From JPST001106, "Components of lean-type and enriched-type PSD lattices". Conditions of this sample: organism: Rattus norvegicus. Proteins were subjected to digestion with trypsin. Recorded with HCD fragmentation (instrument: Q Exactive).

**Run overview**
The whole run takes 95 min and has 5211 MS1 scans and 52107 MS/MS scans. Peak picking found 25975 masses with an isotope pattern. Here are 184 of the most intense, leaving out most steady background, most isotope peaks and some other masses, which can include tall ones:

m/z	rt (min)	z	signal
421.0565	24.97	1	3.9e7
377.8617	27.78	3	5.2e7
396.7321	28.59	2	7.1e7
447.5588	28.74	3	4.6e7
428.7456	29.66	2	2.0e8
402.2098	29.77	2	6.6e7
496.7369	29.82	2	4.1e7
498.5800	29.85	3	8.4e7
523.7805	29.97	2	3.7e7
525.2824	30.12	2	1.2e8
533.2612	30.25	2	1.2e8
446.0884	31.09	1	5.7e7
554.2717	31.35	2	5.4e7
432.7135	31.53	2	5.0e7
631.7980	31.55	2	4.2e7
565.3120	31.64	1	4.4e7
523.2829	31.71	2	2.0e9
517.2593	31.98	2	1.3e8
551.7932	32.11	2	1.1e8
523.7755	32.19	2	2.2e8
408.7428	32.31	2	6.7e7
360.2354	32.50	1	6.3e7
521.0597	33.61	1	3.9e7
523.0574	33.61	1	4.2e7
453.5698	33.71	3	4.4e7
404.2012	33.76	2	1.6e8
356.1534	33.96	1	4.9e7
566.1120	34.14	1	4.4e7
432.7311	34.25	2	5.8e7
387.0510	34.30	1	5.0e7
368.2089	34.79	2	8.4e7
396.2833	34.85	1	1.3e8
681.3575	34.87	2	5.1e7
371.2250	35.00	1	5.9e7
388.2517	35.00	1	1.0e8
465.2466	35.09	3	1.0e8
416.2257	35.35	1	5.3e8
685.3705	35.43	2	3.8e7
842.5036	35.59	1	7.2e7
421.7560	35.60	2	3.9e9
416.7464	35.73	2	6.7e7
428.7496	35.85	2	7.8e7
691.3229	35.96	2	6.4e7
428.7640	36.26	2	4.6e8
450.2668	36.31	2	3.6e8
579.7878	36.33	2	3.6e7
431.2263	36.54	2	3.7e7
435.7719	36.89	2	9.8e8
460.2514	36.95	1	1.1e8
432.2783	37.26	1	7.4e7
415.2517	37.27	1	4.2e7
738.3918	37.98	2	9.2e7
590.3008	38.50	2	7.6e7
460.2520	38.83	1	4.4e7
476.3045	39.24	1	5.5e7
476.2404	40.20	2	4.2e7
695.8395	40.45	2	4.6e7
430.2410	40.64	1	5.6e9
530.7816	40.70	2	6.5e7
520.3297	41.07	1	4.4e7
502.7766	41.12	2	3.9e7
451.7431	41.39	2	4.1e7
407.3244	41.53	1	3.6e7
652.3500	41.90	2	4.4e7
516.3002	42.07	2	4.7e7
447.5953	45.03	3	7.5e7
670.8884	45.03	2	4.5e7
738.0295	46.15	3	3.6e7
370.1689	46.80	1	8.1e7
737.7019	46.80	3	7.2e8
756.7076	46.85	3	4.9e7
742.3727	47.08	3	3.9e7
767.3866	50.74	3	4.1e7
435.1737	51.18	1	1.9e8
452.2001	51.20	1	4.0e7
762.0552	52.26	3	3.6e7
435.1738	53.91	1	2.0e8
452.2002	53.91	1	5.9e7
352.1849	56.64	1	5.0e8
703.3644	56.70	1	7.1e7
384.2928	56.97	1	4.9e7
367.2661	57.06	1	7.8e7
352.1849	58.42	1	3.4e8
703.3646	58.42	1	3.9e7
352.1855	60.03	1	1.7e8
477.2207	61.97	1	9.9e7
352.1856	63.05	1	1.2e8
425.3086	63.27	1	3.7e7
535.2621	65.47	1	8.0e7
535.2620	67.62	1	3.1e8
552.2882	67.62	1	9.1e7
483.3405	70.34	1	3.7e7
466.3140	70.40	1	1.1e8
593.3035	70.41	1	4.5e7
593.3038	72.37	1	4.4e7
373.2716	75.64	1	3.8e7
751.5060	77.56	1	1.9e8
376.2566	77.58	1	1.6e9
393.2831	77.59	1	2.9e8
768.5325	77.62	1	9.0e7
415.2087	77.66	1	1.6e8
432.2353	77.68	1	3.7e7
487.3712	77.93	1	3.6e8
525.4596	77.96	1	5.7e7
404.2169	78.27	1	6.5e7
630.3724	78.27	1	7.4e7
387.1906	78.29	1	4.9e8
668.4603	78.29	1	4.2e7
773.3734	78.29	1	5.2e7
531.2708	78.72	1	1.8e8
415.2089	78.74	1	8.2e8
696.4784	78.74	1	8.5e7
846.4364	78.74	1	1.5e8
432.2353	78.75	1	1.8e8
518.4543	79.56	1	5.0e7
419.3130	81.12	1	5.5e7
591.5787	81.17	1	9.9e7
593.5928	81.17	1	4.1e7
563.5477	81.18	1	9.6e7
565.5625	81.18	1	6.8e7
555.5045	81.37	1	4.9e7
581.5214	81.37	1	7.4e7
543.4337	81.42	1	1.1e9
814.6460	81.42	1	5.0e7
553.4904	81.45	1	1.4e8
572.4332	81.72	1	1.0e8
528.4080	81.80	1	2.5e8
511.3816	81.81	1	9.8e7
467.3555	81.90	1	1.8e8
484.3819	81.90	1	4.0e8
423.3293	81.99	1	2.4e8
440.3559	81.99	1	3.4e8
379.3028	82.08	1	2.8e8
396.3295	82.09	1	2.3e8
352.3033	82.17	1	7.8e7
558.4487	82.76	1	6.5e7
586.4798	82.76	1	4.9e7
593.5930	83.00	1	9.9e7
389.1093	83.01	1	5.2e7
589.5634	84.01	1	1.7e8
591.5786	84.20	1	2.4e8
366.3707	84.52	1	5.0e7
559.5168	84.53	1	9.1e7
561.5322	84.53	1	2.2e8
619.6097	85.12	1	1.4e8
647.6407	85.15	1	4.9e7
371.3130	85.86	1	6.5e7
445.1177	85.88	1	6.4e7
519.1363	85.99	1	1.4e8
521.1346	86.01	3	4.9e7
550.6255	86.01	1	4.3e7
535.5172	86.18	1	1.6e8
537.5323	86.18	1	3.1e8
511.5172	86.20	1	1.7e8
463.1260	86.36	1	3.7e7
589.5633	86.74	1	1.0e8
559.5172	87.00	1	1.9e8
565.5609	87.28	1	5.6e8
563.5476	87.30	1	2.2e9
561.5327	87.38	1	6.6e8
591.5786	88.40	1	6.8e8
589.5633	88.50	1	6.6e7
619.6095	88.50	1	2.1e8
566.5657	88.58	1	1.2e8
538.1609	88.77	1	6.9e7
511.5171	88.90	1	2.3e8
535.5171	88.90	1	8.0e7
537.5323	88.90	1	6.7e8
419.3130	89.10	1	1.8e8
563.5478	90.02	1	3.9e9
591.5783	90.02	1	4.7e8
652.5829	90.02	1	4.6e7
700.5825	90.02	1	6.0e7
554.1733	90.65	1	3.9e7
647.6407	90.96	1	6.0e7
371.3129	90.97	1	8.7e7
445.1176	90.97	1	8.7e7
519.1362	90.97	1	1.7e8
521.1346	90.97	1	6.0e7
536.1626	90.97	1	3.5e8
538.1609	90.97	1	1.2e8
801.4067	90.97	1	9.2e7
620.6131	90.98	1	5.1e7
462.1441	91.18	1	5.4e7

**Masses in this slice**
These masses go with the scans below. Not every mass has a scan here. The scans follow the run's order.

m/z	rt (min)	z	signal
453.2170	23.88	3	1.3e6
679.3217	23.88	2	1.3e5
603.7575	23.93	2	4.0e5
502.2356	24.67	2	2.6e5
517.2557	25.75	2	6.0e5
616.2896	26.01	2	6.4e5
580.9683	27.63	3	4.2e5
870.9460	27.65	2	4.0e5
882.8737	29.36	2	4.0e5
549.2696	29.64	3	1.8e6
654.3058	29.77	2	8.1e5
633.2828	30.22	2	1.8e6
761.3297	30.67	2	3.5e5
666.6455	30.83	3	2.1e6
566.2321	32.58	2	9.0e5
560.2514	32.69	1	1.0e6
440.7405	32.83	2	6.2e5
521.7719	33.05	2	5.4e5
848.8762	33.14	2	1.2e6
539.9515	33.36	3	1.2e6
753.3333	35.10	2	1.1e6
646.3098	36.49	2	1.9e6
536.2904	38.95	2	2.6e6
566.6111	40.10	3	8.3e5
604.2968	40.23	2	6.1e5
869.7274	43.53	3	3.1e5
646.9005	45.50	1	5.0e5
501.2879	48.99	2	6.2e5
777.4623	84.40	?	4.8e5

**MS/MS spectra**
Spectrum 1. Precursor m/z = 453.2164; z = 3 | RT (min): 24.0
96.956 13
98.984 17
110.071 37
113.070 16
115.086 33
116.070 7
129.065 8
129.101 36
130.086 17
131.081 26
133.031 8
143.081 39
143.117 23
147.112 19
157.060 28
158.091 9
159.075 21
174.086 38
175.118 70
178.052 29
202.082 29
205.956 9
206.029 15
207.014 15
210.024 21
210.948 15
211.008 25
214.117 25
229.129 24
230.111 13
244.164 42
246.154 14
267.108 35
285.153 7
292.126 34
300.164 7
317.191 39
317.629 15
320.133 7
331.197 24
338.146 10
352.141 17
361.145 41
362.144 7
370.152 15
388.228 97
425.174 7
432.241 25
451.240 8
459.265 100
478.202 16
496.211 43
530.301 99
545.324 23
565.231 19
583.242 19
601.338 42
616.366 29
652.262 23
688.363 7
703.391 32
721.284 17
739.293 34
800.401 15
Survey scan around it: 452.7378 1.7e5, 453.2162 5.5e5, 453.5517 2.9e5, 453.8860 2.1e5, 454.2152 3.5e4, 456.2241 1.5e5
Putative peptide: HEASASSSAAAAAAR
Est. probability: 0.99
Also possible: none
Fragment annotation:
| m/z | ion |
|---|---|
| 110.071 | H immonium |
| 115.086 | internal-AA-CO |
| 131.081 | internal-AS-CO |
| 143.081 | internal-AA |
| 158.091 | y1-NH3 |
| 159.075 | internal-AS |
| 175.118 | y1 |
| 214.117 | internal-AAA |
| 229.129 | y2-NH3 |
| 230.111 | internal-ASA |
| 246.154 | y2 |
| 267.108 | b2 |
| 285.153 | internal-AAAA |
| 292.126 | b6++ |
| 300.164 | y3-NH3 |
| 317.191 | y3 |
| 320.133 | b3-H2O |
| 338.146 | b3 |
| 370.152 | b8-H2O++ |
| 388.228 | y4 |
| 425.174 | b4 |
| 459.265 | y5 |
| 478.202 | b5-H2O |
| 496.211 | b5 |
| 530.301 | y6 |
| 565.231 | b6-H2O |
| 583.242 | b6 |
| 601.338 | y7 |
| 652.262 | b7-H2O |
| 688.363 | y8 |
| 739.293 | b8-H2O |
Likely interfering peptide: NSSAITSPK/2 at m/z 452.74, with y1 147.112, b2 202.082, y2 244.164, y3 331.197, y4 432.241, y5 545.324, y6 616.366, y7 703.391

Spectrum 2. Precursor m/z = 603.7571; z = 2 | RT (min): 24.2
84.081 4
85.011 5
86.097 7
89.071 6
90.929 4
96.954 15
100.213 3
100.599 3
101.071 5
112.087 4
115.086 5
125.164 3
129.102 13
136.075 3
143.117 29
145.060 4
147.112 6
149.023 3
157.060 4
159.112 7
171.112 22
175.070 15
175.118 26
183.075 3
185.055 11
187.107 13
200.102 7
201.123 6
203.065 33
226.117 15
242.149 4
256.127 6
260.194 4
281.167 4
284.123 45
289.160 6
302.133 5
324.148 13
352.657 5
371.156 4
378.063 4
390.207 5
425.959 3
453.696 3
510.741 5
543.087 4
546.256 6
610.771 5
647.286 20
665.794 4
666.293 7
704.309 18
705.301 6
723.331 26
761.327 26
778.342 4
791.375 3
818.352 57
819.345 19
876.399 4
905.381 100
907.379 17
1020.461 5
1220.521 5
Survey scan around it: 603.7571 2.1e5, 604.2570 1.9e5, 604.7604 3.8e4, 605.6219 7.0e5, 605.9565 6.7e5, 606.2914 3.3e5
Putative peptide: DSVSGGGPC(cam)TNR
Est. probability: 0.99
Also possible: none
Fragment annotation:
| m/z | ion |
|---|---|
| 112.087 | R-NH3 immonium |
| 145.060 | internal-SG |
| 159.112 | internal-SV-CO |
| 175.070 | a2 |
| 175.118 | y1 |
| 185.055 | b2-H2O |
| 187.107 | internal-SV |
| 203.065 | b2 |
| 284.123 | b3-H2O |
| 289.160 | y2 |
| 302.133 | b3 |
| 352.657 | y6++ |
| 371.156 | b4-H2O |
| 390.207 | y3 |
| 647.286 | y5 |
| 704.309 | y6 |
| 761.327 | y7 |
| 818.352 | y8 |
| 905.381 | y9 |

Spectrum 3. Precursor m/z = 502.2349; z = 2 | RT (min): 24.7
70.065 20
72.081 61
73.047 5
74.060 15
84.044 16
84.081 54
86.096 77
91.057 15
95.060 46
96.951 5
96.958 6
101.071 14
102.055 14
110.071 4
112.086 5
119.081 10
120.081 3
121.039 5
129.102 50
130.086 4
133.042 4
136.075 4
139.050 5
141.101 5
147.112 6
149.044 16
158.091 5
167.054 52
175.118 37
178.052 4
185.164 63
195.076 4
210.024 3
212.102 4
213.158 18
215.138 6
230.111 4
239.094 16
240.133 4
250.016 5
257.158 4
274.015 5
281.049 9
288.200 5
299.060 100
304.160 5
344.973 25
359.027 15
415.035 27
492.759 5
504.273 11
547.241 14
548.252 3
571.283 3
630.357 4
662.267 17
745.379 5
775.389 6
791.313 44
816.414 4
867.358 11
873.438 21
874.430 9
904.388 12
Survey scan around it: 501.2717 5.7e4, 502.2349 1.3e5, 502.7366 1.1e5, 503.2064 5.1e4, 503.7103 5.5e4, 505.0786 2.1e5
Putative peptide: VLEDNEER
Est. probability: 0.99
Also possible: none
Fragment annotation:
| m/z | ion |
|---|---|
| 72.081 | V immonium |
| 84.044 | E-H2O immonium |
| 86.096 | L/I immonium |
| 102.055 | E immonium |
| 112.086 | R-NH3 immonium |
| 158.091 | y1-NH3 |
| 175.118 | y1 |
| 185.164 | a2 |
| 213.158 | b2 |
| 304.160 | y2 |
| 547.241 | y4 |
| 662.267 | y5 |
| 791.313 | y6 |
| 904.388 | y7 |

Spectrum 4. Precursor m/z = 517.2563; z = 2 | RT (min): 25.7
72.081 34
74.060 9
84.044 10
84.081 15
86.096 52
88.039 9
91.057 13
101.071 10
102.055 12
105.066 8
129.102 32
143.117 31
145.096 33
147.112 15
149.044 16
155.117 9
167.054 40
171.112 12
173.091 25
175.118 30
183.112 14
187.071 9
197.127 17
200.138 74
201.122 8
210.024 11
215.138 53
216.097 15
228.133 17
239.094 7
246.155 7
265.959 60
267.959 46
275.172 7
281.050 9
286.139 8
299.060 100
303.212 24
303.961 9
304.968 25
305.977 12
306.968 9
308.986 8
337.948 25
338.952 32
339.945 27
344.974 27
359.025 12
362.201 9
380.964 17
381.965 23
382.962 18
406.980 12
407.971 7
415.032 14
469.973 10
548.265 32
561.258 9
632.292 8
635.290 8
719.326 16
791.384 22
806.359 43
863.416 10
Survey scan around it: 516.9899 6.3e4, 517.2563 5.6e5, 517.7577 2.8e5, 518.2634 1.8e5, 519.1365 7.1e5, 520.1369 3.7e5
Putative peptide: EISGVGESQK
Est. probability: 0.98
Also possible: none
Fragment annotation:
| m/z | ion |
|---|---|
| 72.081 | V immonium |
| 84.044 | E-H2O immonium |
| 84.081 | K-NH3 immonium |
| 86.096 | L/I immonium |
| 101.071 | Q immonium |
| 102.055 | a1 |
| 129.102 | y1-H2O |
| 147.112 | y1 |
| 215.138 | a2 |
| 275.172 | y2 |
| 362.201 | y3 |
| 548.265 | y5 |
| 791.384 | y8 |

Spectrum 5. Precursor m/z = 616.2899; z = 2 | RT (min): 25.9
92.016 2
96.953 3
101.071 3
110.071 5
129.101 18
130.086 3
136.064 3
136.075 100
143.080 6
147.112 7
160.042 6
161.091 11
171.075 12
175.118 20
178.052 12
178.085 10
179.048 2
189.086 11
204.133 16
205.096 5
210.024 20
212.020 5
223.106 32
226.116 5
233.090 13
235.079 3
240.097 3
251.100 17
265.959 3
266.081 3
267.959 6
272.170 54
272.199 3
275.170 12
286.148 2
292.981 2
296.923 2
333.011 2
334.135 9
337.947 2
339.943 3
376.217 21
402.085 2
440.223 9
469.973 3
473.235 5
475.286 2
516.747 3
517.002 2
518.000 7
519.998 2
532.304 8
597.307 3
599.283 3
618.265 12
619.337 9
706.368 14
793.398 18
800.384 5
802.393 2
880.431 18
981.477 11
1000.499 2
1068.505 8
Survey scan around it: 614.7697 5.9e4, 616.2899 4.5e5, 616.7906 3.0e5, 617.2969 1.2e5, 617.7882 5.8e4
Putative peptide: YSTSSSSGVTAGK
Est. probability: 0.99
Also possible: none
Fragment annotation:
| m/z | ion |
|---|---|
| 129.101 | y1-H2O |
| 130.086 | y1-NH3 |
| 136.075 | Y immonium |
| 147.112 | y1 |
| 161.091 | internal-ST-CO |
| 171.075 | internal-ST-H2O |
| 189.086 | internal-ST |
| 204.133 | y2 |
| 223.106 | a2 |
| 233.090 | b2-H2O |
| 251.100 | b2 |
| 275.170 | y3 |
| 334.135 | b3-H2O |
| 376.217 | y4 |
| 475.286 | y5 |
| 532.304 | y6 |
| 619.337 | y7 |
| 706.368 | y8 |
| 793.398 | y9 |
| 880.431 | y10 |
| 981.477 | y11 |
| 1068.505 | y12 |

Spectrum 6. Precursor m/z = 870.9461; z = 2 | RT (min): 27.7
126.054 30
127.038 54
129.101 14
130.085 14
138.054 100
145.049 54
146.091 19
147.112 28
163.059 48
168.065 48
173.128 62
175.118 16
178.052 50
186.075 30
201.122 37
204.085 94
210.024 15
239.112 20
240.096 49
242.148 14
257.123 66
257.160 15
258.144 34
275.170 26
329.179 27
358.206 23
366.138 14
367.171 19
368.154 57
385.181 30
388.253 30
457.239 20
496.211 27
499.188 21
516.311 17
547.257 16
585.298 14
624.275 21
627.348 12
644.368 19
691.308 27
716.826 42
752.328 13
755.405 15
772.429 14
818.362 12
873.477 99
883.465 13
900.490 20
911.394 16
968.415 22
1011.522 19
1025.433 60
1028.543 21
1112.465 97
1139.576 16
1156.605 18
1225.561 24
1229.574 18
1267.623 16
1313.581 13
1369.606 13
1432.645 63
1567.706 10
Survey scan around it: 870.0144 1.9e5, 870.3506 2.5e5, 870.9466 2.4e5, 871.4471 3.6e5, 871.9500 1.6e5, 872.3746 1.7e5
Putative peptide: SLQQQQQQQQQLQK
Est. probability: 0.99
Also possible: none
Fragment annotation:
| m/z | ion |
|---|---|
| 129.101 | y1-H2O |
| 130.085 | y1-NH3 |
| 147.112 | y1 |
| 173.128 | a2 |
| 201.122 | b2 |
| 257.160 | y2-H2O |
| 258.144 | y2-NH3 |
| 275.170 | y2 |
| 329.179 | b3 |
| 385.181 | internal-QQQ |
| 388.253 | y3 |
| 457.239 | b4 |
| 516.311 | y4 |
| 585.298 | b5 |
| 627.348 | y5-NH3 |
| 644.368 | y5 |
| 755.405 | y6-NH3 |
| 772.429 | y6 |
| 883.465 | y7-NH3 |
| 900.490 | y7 |
| 1011.522 | y8-NH3 |
| 1028.543 | y8 |
| 1139.576 | y9-NH3 |
| 1156.605 | y9 |
| 1267.623 | y10-NH3 |
Likely interfering peptide: GGSGGGGSISGGGYGSGGGSGGR/2 at m/z 871.37, with y1 175.118, y7 547.257, y9 691.308, y11 911.394, y12 968.415, y13 1025.433, y14 1112.465, y17 1369.606

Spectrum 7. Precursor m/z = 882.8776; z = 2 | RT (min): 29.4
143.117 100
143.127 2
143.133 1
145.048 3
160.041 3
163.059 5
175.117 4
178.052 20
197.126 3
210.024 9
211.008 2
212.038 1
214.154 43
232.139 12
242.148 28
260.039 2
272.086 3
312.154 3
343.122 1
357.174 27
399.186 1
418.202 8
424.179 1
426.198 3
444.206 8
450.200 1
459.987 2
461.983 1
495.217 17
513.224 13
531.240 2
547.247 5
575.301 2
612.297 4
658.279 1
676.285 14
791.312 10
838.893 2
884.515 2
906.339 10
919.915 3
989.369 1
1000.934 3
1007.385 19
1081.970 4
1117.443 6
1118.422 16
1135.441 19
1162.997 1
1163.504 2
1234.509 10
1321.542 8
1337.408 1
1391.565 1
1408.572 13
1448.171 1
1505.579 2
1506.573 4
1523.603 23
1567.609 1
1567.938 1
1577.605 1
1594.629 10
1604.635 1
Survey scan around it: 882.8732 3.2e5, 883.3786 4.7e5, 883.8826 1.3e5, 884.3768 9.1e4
Putative peptide: (cam)-IADSSVQTDDEEGEGR
Est. probability: 0.80
Also possible: none
Fragment annotation:
| m/z | ion |
|---|---|
| 143.117 | a1 |
| 175.117 | y1 |
| 214.154 | a2 |
| 232.139 | y2 |
| 242.148 | b2 |
| 357.174 | b3 |
| 418.202 | y4 |
| 426.198 | b4-H2O |
| 444.206 | b4 |
| 513.224 | b5-H2O |
| 531.240 | b5 |
| 547.247 | y5 |
| 612.297 | b6-H2O |
| 658.279 | y6-H2O |
| 676.285 | y6 |
| 791.312 | y7 |
| 906.339 | y8 |
| 989.369 | y9-H2O |
| 1007.385 | y9 |
| 1118.422 | y10-NH3 |
| 1135.441 | y10 |
| 1234.509 | y11 |
| 1321.542 | y12 |
| 1408.572 | y13 |
| 1505.579 | y14-H2O |
| 1506.573 | y14-NH3 |
| 1523.603 | y14 |
| 1577.605 | y15-NH3 |
| 1594.629 | y15 |

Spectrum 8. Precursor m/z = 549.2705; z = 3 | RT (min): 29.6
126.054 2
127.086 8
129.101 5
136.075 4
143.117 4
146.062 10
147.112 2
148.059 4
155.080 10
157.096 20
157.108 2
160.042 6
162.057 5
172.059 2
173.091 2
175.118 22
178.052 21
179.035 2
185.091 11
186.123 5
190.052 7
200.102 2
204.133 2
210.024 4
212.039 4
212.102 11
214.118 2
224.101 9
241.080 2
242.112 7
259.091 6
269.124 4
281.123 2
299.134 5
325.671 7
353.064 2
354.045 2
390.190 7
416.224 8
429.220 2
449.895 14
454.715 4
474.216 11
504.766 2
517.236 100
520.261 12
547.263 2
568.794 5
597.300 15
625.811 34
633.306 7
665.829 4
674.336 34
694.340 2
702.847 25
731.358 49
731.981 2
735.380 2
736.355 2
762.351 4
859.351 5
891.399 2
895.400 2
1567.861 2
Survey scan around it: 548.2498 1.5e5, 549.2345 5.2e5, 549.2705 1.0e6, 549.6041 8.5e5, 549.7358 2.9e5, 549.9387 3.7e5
Putative peptide: SPGGPGGGASYSVRPSGR
Est. probability: 0.99
Also possible: none
Fragment annotation:
| m/z | ion |
|---|---|
| 127.086 | internal-PG-CO |
| 136.075 | Y immonium |
| 155.080 | internal-PG |
| 157.096 | a2 |
| 157.108 | y1-H2O |
| 175.118 | y1 |
| 185.091 | b2 |
| 200.102 | y4-NH3++ |
| 212.102 | internal-PGG |
| 214.118 | a3 |
| 224.101 | b3-H2O |
| 242.112 | b3 |
| 269.124 | internal-GGPG |
| 281.123 | b4-H2O |
| 299.134 | b4 |
| 416.224 | y4 |
| 504.766 | y9++ |
| 520.261 | y17+++ |
| 568.794 | y11++ |
| 597.300 | y12++ |
| 625.811 | y13++ |
| 665.829 | y14-NH3++ |
| 674.336 | y14++ |
| 694.340 | y15-NH3++ |
| 702.847 | y15++ |
| 731.358 | y16++ |
| 736.355 | b17++ |

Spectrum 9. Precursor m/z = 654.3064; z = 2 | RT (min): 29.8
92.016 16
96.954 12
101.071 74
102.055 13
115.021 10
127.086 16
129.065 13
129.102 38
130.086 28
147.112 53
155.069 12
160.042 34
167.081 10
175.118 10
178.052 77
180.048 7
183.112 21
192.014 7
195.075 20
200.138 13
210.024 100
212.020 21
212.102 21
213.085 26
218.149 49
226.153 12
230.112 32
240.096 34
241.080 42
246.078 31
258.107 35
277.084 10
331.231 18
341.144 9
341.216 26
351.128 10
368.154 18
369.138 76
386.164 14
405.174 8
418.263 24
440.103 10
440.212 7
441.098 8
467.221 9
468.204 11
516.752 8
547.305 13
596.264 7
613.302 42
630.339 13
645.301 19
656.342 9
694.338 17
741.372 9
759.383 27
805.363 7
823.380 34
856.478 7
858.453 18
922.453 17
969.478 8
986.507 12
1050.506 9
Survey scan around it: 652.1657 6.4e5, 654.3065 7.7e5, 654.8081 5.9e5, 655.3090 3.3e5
Putative peptide: QEQVEM(ox)ESLAK
Est. probability: 0.99
Also possible: none
Fragment annotation:
| m/z | ion |
|---|---|
| 101.071 | a1 |
| 102.055 | E immonium |
| 129.102 | y1-H2O |
| 130.086 | y1-NH3 |
| 147.112 | y1 |
| 200.138 | y2-H2O |
| 218.149 | y2 |
| 230.112 | a2 |
| 240.096 | b2-H2O |
| 241.080 | b2-NH3 |
| 258.107 | b2 |
| 277.084 | internal-EM(ox) |
| 331.231 | y3 |
| 368.154 | b3-H2O |
| 369.138 | b3-NH3 |
| 386.164 | b3 |
| 418.263 | y4 |
| 467.221 | b4-H2O |
| 468.204 | b4-NH3 |
| 516.752 | y9-H2O++ |
| 547.305 | y5 |
| 596.264 | b5-H2O |
| 630.339 | y6-CH4SO |
| 645.301 | precursor-H2O++ |
| 694.338 | y6 |
| 759.383 | y7-CH4SO |
| 805.363 | y7-H2O |
| 823.380 | y7 |
| 858.453 | y8-CH4SO |
| 922.453 | y8 |
| 986.507 | y9-CH4SO |
| 1050.506 | y9 |

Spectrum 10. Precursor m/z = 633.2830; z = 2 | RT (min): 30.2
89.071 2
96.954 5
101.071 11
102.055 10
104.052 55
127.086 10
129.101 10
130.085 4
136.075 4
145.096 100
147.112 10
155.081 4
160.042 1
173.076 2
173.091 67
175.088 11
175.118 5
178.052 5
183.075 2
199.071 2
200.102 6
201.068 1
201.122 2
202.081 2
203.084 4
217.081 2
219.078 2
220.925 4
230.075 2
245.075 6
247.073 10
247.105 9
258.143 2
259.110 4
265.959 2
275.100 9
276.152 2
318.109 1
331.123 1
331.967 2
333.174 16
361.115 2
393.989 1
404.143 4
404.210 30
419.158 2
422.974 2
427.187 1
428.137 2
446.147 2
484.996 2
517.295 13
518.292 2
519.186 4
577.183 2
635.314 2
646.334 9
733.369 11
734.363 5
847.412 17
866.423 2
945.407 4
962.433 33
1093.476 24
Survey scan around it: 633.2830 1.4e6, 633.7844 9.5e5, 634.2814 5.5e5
Putative peptide: TAMDNSEIAGEK
Est. probability: 0.99
Also possible: none
Fragment annotation:
| m/z | ion |
|---|---|
| 102.055 | E immonium |
| 104.052 | M immonium |
| 129.101 | y1-H2O |
| 130.085 | y1-NH3 |
| 145.096 | a2 |
| 147.112 | y1 |
| 155.081 | b2-H2O |
| 173.091 | b2 |
| 175.088 | internal-AM-CO |
| 199.071 | internal-SE-H2O |
| 202.081 | internal-NS |
| 203.084 | internal-AM |
| 217.081 | internal-SE |
| 219.078 | internal-MD-CO |
| 230.075 | internal-DN |
| 247.073 | internal-MD |
| 258.143 | y2-H2O |
| 276.152 | y2 |
| 318.109 | internal-AMD |
| 331.123 | internal-NSE |
| 333.174 | y3 |
| 361.115 | internal-MDN |
| 404.210 | y4 |
| 419.158 | b4 |
| 446.147 | internal-DNSE |
| 517.295 | y5 |
| 646.334 | y6 |
| 733.369 | y7 |
| 847.412 | y8 |
| 945.407 | y9-NH3 |
| 962.433 | y9 |
| 1093.476 | y10 |

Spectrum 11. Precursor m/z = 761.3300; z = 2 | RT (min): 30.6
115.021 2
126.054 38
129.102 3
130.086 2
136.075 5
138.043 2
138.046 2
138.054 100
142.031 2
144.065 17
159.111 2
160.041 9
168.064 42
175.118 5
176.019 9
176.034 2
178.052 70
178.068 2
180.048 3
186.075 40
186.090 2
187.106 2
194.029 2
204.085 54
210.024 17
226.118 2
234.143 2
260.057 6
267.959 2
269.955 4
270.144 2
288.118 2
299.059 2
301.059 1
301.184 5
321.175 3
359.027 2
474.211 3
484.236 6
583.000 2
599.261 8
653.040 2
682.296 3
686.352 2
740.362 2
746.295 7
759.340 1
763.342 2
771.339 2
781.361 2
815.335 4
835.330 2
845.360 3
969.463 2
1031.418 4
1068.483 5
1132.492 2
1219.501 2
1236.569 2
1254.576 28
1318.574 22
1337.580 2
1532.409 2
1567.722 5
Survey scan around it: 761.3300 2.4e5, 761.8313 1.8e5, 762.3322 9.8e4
Putative peptide: VSTGEVM(ox)DYSSK with O-linked sugar of composition HexNAc1 (+203.079 Da); the site is not settled
Est. probability: 0.90
Also possible: none
Fragment annotation:
| m/z | ion |
|---|---|
| 129.102 | y1-H2O |
| 130.086 | y1-NH3 |
| 136.075 | Y immonium |
| 138.054 | oxonium HexNAc fragment |
| 144.065 | oxonium HexNAc fragment |
| 159.111 | a2 |
| 168.064 | oxonium HexNAc-2H2O |
| 186.075 | oxonium HexNAc-H2O |
| 187.106 | b2 |
| 204.085 | oxonium HexNAc |
| 234.143 | y2 |
| 270.144 | b3-H2O |
| 288.118 | internal-TGE |
| 321.175 | y3 |
| 474.211 | b5 |
| 484.236 | y4 |
| 599.261 | y5 |
| 682.296 | y6-CH4SO |
| 746.295 | y6 |
| 771.339 | b8-CH4SO |
| 781.361 | y7-CH4SO |
| 845.360 | y7 |
| 1031.418 | y9 |
| 1132.492 | y10 |
| 1219.501 | y11 |
| 1318.574 | Y0 |

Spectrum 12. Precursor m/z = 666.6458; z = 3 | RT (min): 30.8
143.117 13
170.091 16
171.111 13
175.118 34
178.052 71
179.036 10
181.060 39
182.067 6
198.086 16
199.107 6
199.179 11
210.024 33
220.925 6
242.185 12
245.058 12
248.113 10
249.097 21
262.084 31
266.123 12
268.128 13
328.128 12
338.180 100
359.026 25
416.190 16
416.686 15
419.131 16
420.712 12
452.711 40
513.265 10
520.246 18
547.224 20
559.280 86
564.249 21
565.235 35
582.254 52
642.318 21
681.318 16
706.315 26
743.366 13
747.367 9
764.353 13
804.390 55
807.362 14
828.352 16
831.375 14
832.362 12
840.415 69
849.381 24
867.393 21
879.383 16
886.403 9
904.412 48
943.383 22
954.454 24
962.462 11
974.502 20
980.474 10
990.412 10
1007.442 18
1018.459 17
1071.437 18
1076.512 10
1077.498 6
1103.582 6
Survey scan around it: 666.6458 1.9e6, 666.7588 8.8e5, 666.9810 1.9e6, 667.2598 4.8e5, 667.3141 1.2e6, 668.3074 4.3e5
Putative peptide: QHSQTPSTLNPTM(ox)PASER
Est. probability: 0.99
Also possible: none
Fragment annotation:
| m/z | ion |
|---|---|
| 175.118 | y1 |
| 248.113 | b2-H2O |
| 249.097 | b2-NH3 |
| 266.123 | b2 |
| 420.712 | y8-CH4SO++ |
| 452.711 | y8++ |
| 513.265 | internal-PSTLN |
| 559.280 | y5 |
| 564.249 | b5-H2O |
| 565.235 | b5-NH3 |
| 582.254 | b5 |
| 642.318 | y6-CH4SO |
| 706.315 | y6 |
| 743.366 | y7-CH4SO |
| 807.362 | y7 |
| 840.415 | y8-CH4SO |
| 849.381 | b8-H2O |
| 867.393 | b8 |
| 886.403 | y8-H2O |
| 904.412 | y8 |
| 954.454 | y9-CH4SO |
| 962.462 | b9-H2O |
| 980.474 | b9 |
| 1018.459 | y9 |
| 1076.512 | b10-H2O |
| 1077.498 | b10-NH3 |
Likely interfering peptide: NM(ox)QDM(ox)VEDYR/2 at m/z 666.76, with b2 262.084, y2 338.180, y5 681.318, y6 828.352, y7 943.383, y8 1071.437

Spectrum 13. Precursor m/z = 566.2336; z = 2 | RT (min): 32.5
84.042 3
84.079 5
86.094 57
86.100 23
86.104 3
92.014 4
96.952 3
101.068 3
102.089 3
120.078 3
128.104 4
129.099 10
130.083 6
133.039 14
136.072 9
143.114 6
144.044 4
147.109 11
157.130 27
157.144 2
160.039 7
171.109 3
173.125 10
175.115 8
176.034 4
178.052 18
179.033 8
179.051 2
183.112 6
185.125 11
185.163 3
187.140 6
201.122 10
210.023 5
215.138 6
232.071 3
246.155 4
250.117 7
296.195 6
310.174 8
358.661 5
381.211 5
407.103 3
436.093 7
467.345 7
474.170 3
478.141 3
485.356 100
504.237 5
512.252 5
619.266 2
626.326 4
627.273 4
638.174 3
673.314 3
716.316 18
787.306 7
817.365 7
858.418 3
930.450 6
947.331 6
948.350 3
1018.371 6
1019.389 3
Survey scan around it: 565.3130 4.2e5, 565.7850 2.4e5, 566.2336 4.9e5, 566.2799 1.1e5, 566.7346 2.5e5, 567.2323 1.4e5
Putative peptide: LAC(cam)C(cam)DMAYK
Est. probability: 0.99
Also possible: none
Fragment annotation:
| m/z | ion |
|---|---|
| 86.094 | L/I immonium |
| 130.083 | y1-NH3 |
| 136.072 | Y immonium |
| 147.109 | y1 |
| 157.130 | a2 |
| 185.125 | b2 |
| 310.174 | y2 |
| 381.211 | y3 |
| 474.170 | y7++ |
| 512.252 | y4 |
| 627.273 | y5 |
| 787.306 | y6 |
| 947.331 | y7 |
| 1018.371 | y8 |
Likely interfering peptide: VTLTPDEEAR/2 at m/z 565.78, with b2 201.122, y2 246.155, y4 504.237, y5 619.266, y6 716.316, y7 817.365, y8 930.450

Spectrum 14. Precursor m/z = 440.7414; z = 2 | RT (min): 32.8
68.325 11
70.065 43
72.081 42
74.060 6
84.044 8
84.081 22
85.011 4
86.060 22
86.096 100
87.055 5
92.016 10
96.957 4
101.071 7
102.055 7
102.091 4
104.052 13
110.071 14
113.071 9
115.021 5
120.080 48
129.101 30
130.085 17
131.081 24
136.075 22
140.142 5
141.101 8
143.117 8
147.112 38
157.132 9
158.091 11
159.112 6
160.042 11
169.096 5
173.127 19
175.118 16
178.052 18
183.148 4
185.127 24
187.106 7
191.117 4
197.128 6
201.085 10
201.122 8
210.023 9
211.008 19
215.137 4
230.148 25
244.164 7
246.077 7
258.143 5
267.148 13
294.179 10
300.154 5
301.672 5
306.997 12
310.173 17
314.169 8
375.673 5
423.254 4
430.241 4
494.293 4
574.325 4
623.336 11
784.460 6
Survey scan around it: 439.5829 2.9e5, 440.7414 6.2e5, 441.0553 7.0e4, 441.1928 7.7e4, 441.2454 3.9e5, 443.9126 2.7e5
Putative peptide: (cam)-TVEALYK
Est. probability: 0.65
Also possible: none
Fragment annotation:
| m/z | ion |
|---|---|
| 72.081 | V immonium |
| 74.060 | T immonium |
| 84.044 | E-H2O immonium |
| 84.081 | K-NH3 immonium |
| 86.096 | L/I immonium |
| 102.055 | E immonium |
| 129.101 | y1-H2O |
| 130.085 | y1-NH3 |
| 131.081 | a1 |
| 136.075 | Y immonium |
| 147.112 | y1 |
| 230.148 | a2 |
| 258.143 | b2 |
| 300.154 | internal-VEA |
| 310.173 | y2 |
| 314.169 | internal-EAL |
| 423.254 | y3 |
| 494.293 | y4 |
| 623.336 | y5 |

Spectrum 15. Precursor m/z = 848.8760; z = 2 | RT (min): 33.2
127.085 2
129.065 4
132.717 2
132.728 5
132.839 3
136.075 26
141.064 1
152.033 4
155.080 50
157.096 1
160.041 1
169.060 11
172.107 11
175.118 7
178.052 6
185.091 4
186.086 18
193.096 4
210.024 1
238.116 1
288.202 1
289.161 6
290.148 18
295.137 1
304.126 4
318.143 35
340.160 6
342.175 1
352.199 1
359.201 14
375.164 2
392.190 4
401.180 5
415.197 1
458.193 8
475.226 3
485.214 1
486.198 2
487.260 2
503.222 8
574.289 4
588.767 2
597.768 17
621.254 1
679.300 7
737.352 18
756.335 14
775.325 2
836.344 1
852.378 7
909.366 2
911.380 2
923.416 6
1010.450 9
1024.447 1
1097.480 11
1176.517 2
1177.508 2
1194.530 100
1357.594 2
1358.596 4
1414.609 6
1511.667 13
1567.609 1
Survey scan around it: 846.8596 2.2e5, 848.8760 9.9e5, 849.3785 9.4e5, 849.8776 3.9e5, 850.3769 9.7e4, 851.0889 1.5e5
Putative peptide: GQPGYPSSADYSQPSR
Est. probability: 0.99
Also possible: none
Fragment annotation:
| m/z | ion |
|---|---|
| 127.085 | internal-PG-CO |
| 136.075 | Y immonium |
| 155.080 | internal-PG |
| 157.096 | internal-PS-CO |
| 169.060 | b2-NH3 |
| 175.118 | y1 |
| 185.091 | internal-PS |
| 186.086 | b2 |
| 318.143 | internal-PGY |
| 340.160 | b4 |
| 342.175 | y3-NH3 |
| 359.201 | y3 |
| 415.197 | internal-PGYP |
| 475.226 | a5 |
| 485.214 | b5-H2O |
| 486.198 | b5-NH3 |
| 487.260 | y4 |
| 503.222 | b5 |
| 574.289 | y5 |
| 588.767 | y11-H2O++ |
| 597.768 | y11++ |
| 679.300 | y12++ |
| 737.352 | y6 |
| 756.335 | y14++ |
| 852.378 | y7 |
| 923.416 | y8 |
| 1010.450 | y9 |
| 1097.480 | y10 |
| 1176.517 | y11-H2O |
| 1177.508 | y11-NH3 |
| 1194.530 | y11 |
| 1357.594 | y12 |
| 1414.609 | y13 |
| 1511.667 | y14 |

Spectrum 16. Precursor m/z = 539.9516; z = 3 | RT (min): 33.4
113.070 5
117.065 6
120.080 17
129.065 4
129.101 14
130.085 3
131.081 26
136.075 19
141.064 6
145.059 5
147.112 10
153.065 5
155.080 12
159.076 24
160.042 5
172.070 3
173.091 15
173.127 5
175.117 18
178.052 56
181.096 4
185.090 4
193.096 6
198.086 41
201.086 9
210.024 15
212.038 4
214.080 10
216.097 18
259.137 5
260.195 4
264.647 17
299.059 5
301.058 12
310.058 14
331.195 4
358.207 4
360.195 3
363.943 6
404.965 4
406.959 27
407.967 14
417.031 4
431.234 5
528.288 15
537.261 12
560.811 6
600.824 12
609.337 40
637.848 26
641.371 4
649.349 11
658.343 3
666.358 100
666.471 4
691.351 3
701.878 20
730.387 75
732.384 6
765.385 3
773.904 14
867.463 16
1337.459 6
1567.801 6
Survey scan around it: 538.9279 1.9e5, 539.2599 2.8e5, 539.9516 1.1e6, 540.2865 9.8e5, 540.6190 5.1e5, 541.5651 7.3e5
Putative peptide: ASGAGGPPRPELPAGGAR
Est. probability: 0.99
Also possible: none
Fragment annotation:
| m/z | ion |
|---|---|
| 117.065 | internal-SG-CO |
| 129.065 | internal-GA |
| 131.081 | a2 |
| 141.064 | b2-H2O |
| 145.059 | internal-SG |
| 155.080 | internal-GP |
| 159.076 | b2 |
| 175.117 | y1 |
| 198.086 | b3-H2O |
| 216.097 | b3 |
| 264.647 | y6++ |
| 360.195 | y4 |
| 431.234 | y5 |
| 528.288 | y6 |
| 560.811 | y11++ |
| 600.824 | y12-NH3++ |
| 609.337 | y12++ |
| 637.848 | y13++ |
| 641.371 | y7 |
| 658.343 | b15++ |
| 666.358 | y14++ |
| 701.878 | y15++ |
| 730.387 | y16++ |
| 765.385 | y17-NH3++ |
| 773.904 | y17++ |
| 867.463 | y9 |

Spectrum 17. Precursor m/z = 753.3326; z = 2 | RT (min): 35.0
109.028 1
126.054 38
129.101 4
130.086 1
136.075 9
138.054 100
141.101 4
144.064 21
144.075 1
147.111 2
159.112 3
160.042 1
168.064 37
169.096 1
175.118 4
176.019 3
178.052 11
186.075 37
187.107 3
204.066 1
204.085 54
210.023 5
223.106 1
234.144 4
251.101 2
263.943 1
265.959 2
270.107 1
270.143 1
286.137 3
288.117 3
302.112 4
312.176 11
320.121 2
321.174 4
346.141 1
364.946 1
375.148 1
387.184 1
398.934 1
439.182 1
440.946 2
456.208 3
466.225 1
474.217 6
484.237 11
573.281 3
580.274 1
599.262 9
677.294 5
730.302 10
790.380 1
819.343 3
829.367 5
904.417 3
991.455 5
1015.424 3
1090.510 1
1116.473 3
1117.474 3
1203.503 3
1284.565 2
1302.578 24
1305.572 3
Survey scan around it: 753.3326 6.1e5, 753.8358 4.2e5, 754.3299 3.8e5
Putative peptide: VSTGEVMDYSSK plus O-linked sugar of composition HexNAc1 (+203.079 Da), site not determined
Est. probability: 0.90
Also possible: none
Fragment annotation:
| m/z | ion |
|---|---|
| 129.101 | y1-H2O |
| 130.086 | y1-NH3 |
| 136.075 | Y immonium |
| 138.054 | oxonium HexNAc fragment |
| 144.064 | oxonium HexNAc fragment |
| 147.111 | y1 |
| 159.112 | a2 |
| 168.064 | oxonium HexNAc-2H2O |
| 169.096 | b2-H2O |
| 186.075 | oxonium HexNAc-H2O |
| 187.107 | b2 |
| 204.085 | oxonium HexNAc |
| 223.106 | internal-YS-CO |
| 234.144 | y2 |
| 251.101 | internal-YS |
| 270.107 | internal-TGE-H2O |
| 270.143 | b3-H2O |
| 286.137 | internal-GEV |
| 288.117 | internal-TGE |
| 321.174 | y3 |
| 346.141 | internal-VMD |
| 375.148 | internal-STGE |
| 387.184 | internal-TGEV |
| 456.208 | b5-H2O |
| 466.225 | y4-H2O |
| 474.217 | b5 |
| 484.237 | y4 |
| 573.281 | b6 |
| 599.262 | y5 |
| 730.302 | y6 |
| 819.343 | b8 |
| 829.367 | y7 |
| 1015.424 | y9 |
| 1116.473 | y10 |
| 1117.474 | y10 iso1 |
| 1203.503 | y11 |
| 1302.578 | Y0 |

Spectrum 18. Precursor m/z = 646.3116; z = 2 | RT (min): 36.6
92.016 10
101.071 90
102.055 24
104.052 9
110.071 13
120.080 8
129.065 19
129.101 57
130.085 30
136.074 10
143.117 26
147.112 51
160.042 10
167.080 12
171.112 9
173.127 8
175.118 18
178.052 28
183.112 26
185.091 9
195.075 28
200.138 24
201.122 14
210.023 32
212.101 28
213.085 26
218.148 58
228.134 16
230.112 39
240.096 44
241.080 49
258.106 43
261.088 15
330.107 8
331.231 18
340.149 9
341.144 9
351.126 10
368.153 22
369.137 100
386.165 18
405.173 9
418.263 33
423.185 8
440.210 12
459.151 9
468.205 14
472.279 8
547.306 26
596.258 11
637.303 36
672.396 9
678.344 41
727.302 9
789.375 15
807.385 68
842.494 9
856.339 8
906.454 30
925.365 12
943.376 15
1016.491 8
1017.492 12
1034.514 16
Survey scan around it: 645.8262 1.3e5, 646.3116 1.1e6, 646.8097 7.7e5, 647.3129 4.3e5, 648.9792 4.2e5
Relative to scan 9, the neutral mass is about 15.99 Da lighter. Recurring here: that scan's b2, b3, y1, y2, y3, y4 and y5. Shifted by that mass: that scan's y6 to 678.344, y7 to 807.385, y8 to 906.454, y9 to 1034.514.
Putative peptide: QEQVEMESLAK
Est. probability: 0.99
Also possible: none
Fragment annotation:
| m/z | ion |
|---|---|
| 101.071 | a1 |
| 102.055 | E immonium |
| 104.052 | M immonium |
| 129.101 | y1-H2O |
| 130.085 | y1-NH3 |
| 147.112 | y1 |
| 200.138 | y2-H2O |
| 201.122 | y2-NH3 |
| 218.148 | y2 |
| 228.134 | internal-QV |
| 230.112 | a2 |
| 240.096 | b2-H2O |
| 241.080 | b2-NH3 |
| 258.106 | b2 |
| 261.088 | internal-EM |
| 331.231 | y3 |
| 368.153 | b3-H2O |
| 369.137 | b3-NH3 |
| 386.165 | b3 |
| 418.263 | y4 |
| 468.205 | b4-NH3 |
| 547.306 | y5 |
| 596.258 | b5-H2O |
| 637.303 | precursor-H2O++ |
| 678.344 | y6 |
| 727.302 | b6-H2O |
| 789.375 | y7-H2O |
| 807.385 | y7 |
| 856.339 | b7-H2O |
| 906.454 | y8 |
| 943.376 | b8-H2O |
| 1017.492 | y9-NH3 |
| 1034.514 | y9 |

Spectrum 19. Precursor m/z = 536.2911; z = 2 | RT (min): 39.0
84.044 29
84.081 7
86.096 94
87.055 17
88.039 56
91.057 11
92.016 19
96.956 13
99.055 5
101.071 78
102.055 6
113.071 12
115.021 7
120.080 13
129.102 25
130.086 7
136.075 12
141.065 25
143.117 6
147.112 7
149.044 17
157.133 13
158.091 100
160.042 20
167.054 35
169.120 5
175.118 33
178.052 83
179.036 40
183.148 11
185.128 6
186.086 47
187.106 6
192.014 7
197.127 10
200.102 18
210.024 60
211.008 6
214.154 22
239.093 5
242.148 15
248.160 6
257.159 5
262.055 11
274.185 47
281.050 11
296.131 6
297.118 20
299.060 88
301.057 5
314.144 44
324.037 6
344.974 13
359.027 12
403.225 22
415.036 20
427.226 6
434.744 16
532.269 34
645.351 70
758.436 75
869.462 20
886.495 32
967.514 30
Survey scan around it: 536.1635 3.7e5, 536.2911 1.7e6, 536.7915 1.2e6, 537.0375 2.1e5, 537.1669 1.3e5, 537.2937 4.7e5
Putative peptide: NAQLLEEVR
Est. probability: 0.99
Also possible: none
Fragment annotation:
| m/z | ion |
|---|---|
| 84.044 | E-H2O immonium |
| 86.096 | L/I immonium |
| 87.055 | a1 |
| 101.071 | Q immonium |
| 102.055 | E immonium |
| 158.091 | a2 |
| 175.118 | y1 |
| 186.086 | b2 |
| 200.102 | internal-AQ |
| 214.154 | internal-QL-CO |
| 242.148 | internal-QL |
| 257.159 | y2-NH3 |
| 274.185 | y2 |
| 296.131 | b3-H2O |
| 297.118 | b3-NH3 |
| 314.144 | b3 |
| 403.225 | y3 |
| 427.226 | b4 |
| 434.744 | y7-H2O++ |
| 532.269 | y4 |
| 645.351 | y5 |
| 758.436 | y6 |
| 869.462 | y7-NH3 |
| 886.495 | y7 |

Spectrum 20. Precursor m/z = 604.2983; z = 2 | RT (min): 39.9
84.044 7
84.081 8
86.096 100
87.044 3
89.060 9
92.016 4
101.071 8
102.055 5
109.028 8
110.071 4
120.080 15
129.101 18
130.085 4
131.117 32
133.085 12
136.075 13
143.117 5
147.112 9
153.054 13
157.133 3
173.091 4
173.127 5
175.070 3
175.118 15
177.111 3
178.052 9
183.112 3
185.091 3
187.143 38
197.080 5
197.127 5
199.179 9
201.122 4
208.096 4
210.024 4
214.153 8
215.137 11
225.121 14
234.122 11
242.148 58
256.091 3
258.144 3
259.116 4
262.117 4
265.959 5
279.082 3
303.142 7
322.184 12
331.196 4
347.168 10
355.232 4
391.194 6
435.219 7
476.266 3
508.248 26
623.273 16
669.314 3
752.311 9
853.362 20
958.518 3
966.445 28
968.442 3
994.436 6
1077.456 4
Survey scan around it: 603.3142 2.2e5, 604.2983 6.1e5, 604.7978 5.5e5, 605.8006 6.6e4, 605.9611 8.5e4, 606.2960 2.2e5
Putative peptide: LQITEN(deam)GEFR
Est. probability: 0.99
Also possible: none
Fragment annotation:
| m/z | ion |
|---|---|
| 84.044 | E-H2O immonium |
| 86.096 | L/I immonium |
| 101.071 | Q immonium |
| 102.055 | E immonium |
| 120.080 | F immonium |
| 175.118 | y1 |
| 187.143 | internal-IT-CO |
| 197.127 | internal-IT-H2O |
| 214.153 | a2 |
| 215.137 | internal-IT |
| 225.121 | b2-NH3 |
| 242.148 | b2 |
| 322.184 | y2 |
| 355.232 | b3 |
| 508.248 | y4 |
| 623.273 | y5 |
| 752.311 | y6 |
| 853.362 | y7 |
| 966.445 | y8 |

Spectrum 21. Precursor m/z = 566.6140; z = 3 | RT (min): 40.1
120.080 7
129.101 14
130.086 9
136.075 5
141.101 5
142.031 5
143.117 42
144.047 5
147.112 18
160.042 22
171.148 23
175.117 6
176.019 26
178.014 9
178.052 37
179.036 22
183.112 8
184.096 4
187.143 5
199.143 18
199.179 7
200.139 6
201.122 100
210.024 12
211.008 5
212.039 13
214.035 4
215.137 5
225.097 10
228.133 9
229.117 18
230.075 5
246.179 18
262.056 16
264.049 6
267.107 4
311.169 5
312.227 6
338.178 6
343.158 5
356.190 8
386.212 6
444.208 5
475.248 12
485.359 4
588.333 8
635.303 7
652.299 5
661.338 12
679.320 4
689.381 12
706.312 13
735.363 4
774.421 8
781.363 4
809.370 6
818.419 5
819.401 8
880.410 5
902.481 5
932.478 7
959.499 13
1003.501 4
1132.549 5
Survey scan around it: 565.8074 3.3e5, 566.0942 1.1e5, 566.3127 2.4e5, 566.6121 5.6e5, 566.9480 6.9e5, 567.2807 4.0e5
Putative peptide: DLLSHENAETLNDVK
Est. probability: 0.99
Also possible: none
Fragment annotation:
| m/z | ion |
|---|---|
| 129.101 | y1-H2O |
| 130.086 | y1-NH3 |
| 147.112 | y1 |
| 201.122 | a2 |
| 229.117 | b2 |
| 246.179 | y2 |
| 338.178 | internal-LSH |
| 343.158 | internal-LND |
| 444.208 | internal-TLND |
| 475.248 | y4 |
| 588.333 | y5 |
| 635.303 | y11++ |
| 689.381 | y6 |
| 735.363 | y13++ |
| 809.370 | b7 |
| 818.419 | y7 |
| 880.410 | b8 |
| 1003.501 | y9 |
| 1132.549 | y10 |

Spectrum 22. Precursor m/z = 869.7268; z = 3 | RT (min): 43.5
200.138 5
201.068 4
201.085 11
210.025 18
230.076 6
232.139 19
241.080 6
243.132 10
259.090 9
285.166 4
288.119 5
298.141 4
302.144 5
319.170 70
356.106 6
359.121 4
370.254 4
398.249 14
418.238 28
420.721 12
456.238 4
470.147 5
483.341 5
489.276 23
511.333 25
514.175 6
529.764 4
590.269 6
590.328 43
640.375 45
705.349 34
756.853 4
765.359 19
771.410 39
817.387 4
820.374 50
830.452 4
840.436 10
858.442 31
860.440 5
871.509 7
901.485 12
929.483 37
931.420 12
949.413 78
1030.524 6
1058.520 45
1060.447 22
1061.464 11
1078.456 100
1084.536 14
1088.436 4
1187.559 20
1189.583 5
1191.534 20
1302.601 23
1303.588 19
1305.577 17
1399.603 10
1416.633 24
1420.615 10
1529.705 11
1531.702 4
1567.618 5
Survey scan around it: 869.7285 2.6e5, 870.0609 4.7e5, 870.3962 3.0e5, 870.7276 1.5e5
Putative peptide: RQILEMSAEEDNLEEDDTAVSGR
Est. probability: 0.99
Also possible: none
Fragment annotation:
| m/z | ion |
|---|---|
| 201.085 | internal-AE |
| 230.076 | internal-DN |
| 232.139 | y2 |
| 241.080 | internal-EE-H2O |
| 243.132 | internal-LE |
| 259.090 | internal-EE |
| 285.166 | b2 |
| 288.119 | internal-SAE |
| 302.144 | y3-NH3 |
| 319.170 | y3 |
| 370.254 | a3 |
| 398.249 | b3 |
| 418.238 | y4 |
| 420.721 | b7-H2O++ |
| 456.238 | b8-H2O++ |
| 489.276 | y5 |
| 511.333 | b4 |
| 529.764 | b9++ |
| 590.328 | y6 |
| 640.375 | b5 |
| 705.349 | y7 |
| 756.853 | b13-NH3++ |
| 765.359 | b13++ |
| 771.410 | b6 |
| 820.374 | y8 |
| 830.452 | a7 |
| 840.436 | b7-H2O |
| 858.442 | b7 |
| 901.485 | a8 |
| 929.483 | b8 |
| 931.420 | y9-H2O |
| 949.413 | y9 |
| 1030.524 | a9 |
| 1058.520 | b9 |
| 1060.447 | y10-H2O |
| 1078.456 | y10 |
| 1187.559 | b10 |
| 1191.534 | y11 |
| 1302.601 | b11 |
| 1305.577 | y12 |
| 1399.603 | b12-NH3 |
| 1416.633 | b12 |
| 1420.615 | y13 |
| 1529.705 | b13 |

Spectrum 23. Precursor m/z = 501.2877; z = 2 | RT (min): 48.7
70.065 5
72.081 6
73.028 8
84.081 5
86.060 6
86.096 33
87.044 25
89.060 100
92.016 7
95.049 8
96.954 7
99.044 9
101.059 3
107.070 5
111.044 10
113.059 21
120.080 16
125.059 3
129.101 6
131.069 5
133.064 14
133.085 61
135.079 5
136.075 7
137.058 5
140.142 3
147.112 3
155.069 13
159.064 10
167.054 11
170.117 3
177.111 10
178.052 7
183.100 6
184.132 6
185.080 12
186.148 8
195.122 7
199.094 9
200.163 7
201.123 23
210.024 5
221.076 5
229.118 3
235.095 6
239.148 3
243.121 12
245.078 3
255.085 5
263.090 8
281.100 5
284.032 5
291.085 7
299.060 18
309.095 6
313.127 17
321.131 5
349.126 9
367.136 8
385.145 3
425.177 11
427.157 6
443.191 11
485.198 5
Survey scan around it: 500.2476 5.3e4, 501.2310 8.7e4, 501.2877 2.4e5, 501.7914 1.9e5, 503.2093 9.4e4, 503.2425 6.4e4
Putative peptide: unassigned

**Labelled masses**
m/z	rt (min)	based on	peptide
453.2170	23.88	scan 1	HEASASSSAAAAAAR
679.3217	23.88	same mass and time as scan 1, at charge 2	HEASASSSAAAAAAR
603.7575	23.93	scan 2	DSVSGGGPC(cam)TNR
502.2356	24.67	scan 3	VLEDNEER
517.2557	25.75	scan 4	EISGVGESQK
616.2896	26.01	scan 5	YSTSSSSGVTAGK
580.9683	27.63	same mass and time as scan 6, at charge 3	SLQQQQQQQQQLQK
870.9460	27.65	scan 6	SLQQQQQQQQQLQK
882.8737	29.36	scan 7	(cam)-IADSSVQTDDEEGEGR (uncertain)
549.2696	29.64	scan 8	SPGGPGGGASYSVRPSGR
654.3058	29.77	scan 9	QEQVEM(ox)ESLAK
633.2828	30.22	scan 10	TAMDNSEIAGEK
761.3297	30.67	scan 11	VSTGEVM(ox)DYSSK, carrying O-linked sugar of composition HexNAc1 (+203.079 Da) at an undetermined site
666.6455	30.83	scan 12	QHSQTPSTLNPTM(ox)PASER
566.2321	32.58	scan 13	LAC(cam)C(cam)DMAYK
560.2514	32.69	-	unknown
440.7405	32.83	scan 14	(cam)-TVEALYK (uncertain)
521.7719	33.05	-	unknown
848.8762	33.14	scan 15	GQPGYPSSADYSQPSR
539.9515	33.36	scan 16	ASGAGGPPRPELPAGGAR
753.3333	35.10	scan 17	VSTGEVMDYSSK with O-linked sugar of composition HexNAc1 (+203.079 Da) (unlocalised)
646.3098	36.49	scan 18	QEQVEMESLAK
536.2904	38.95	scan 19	NAQLLEEVR
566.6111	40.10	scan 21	DLLSHENAETLNDVK
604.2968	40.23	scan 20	LQITEN(deam)GEFR
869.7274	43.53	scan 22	RQILEMSAEEDNLEEDDTAVSGR
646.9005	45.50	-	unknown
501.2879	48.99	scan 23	unknown
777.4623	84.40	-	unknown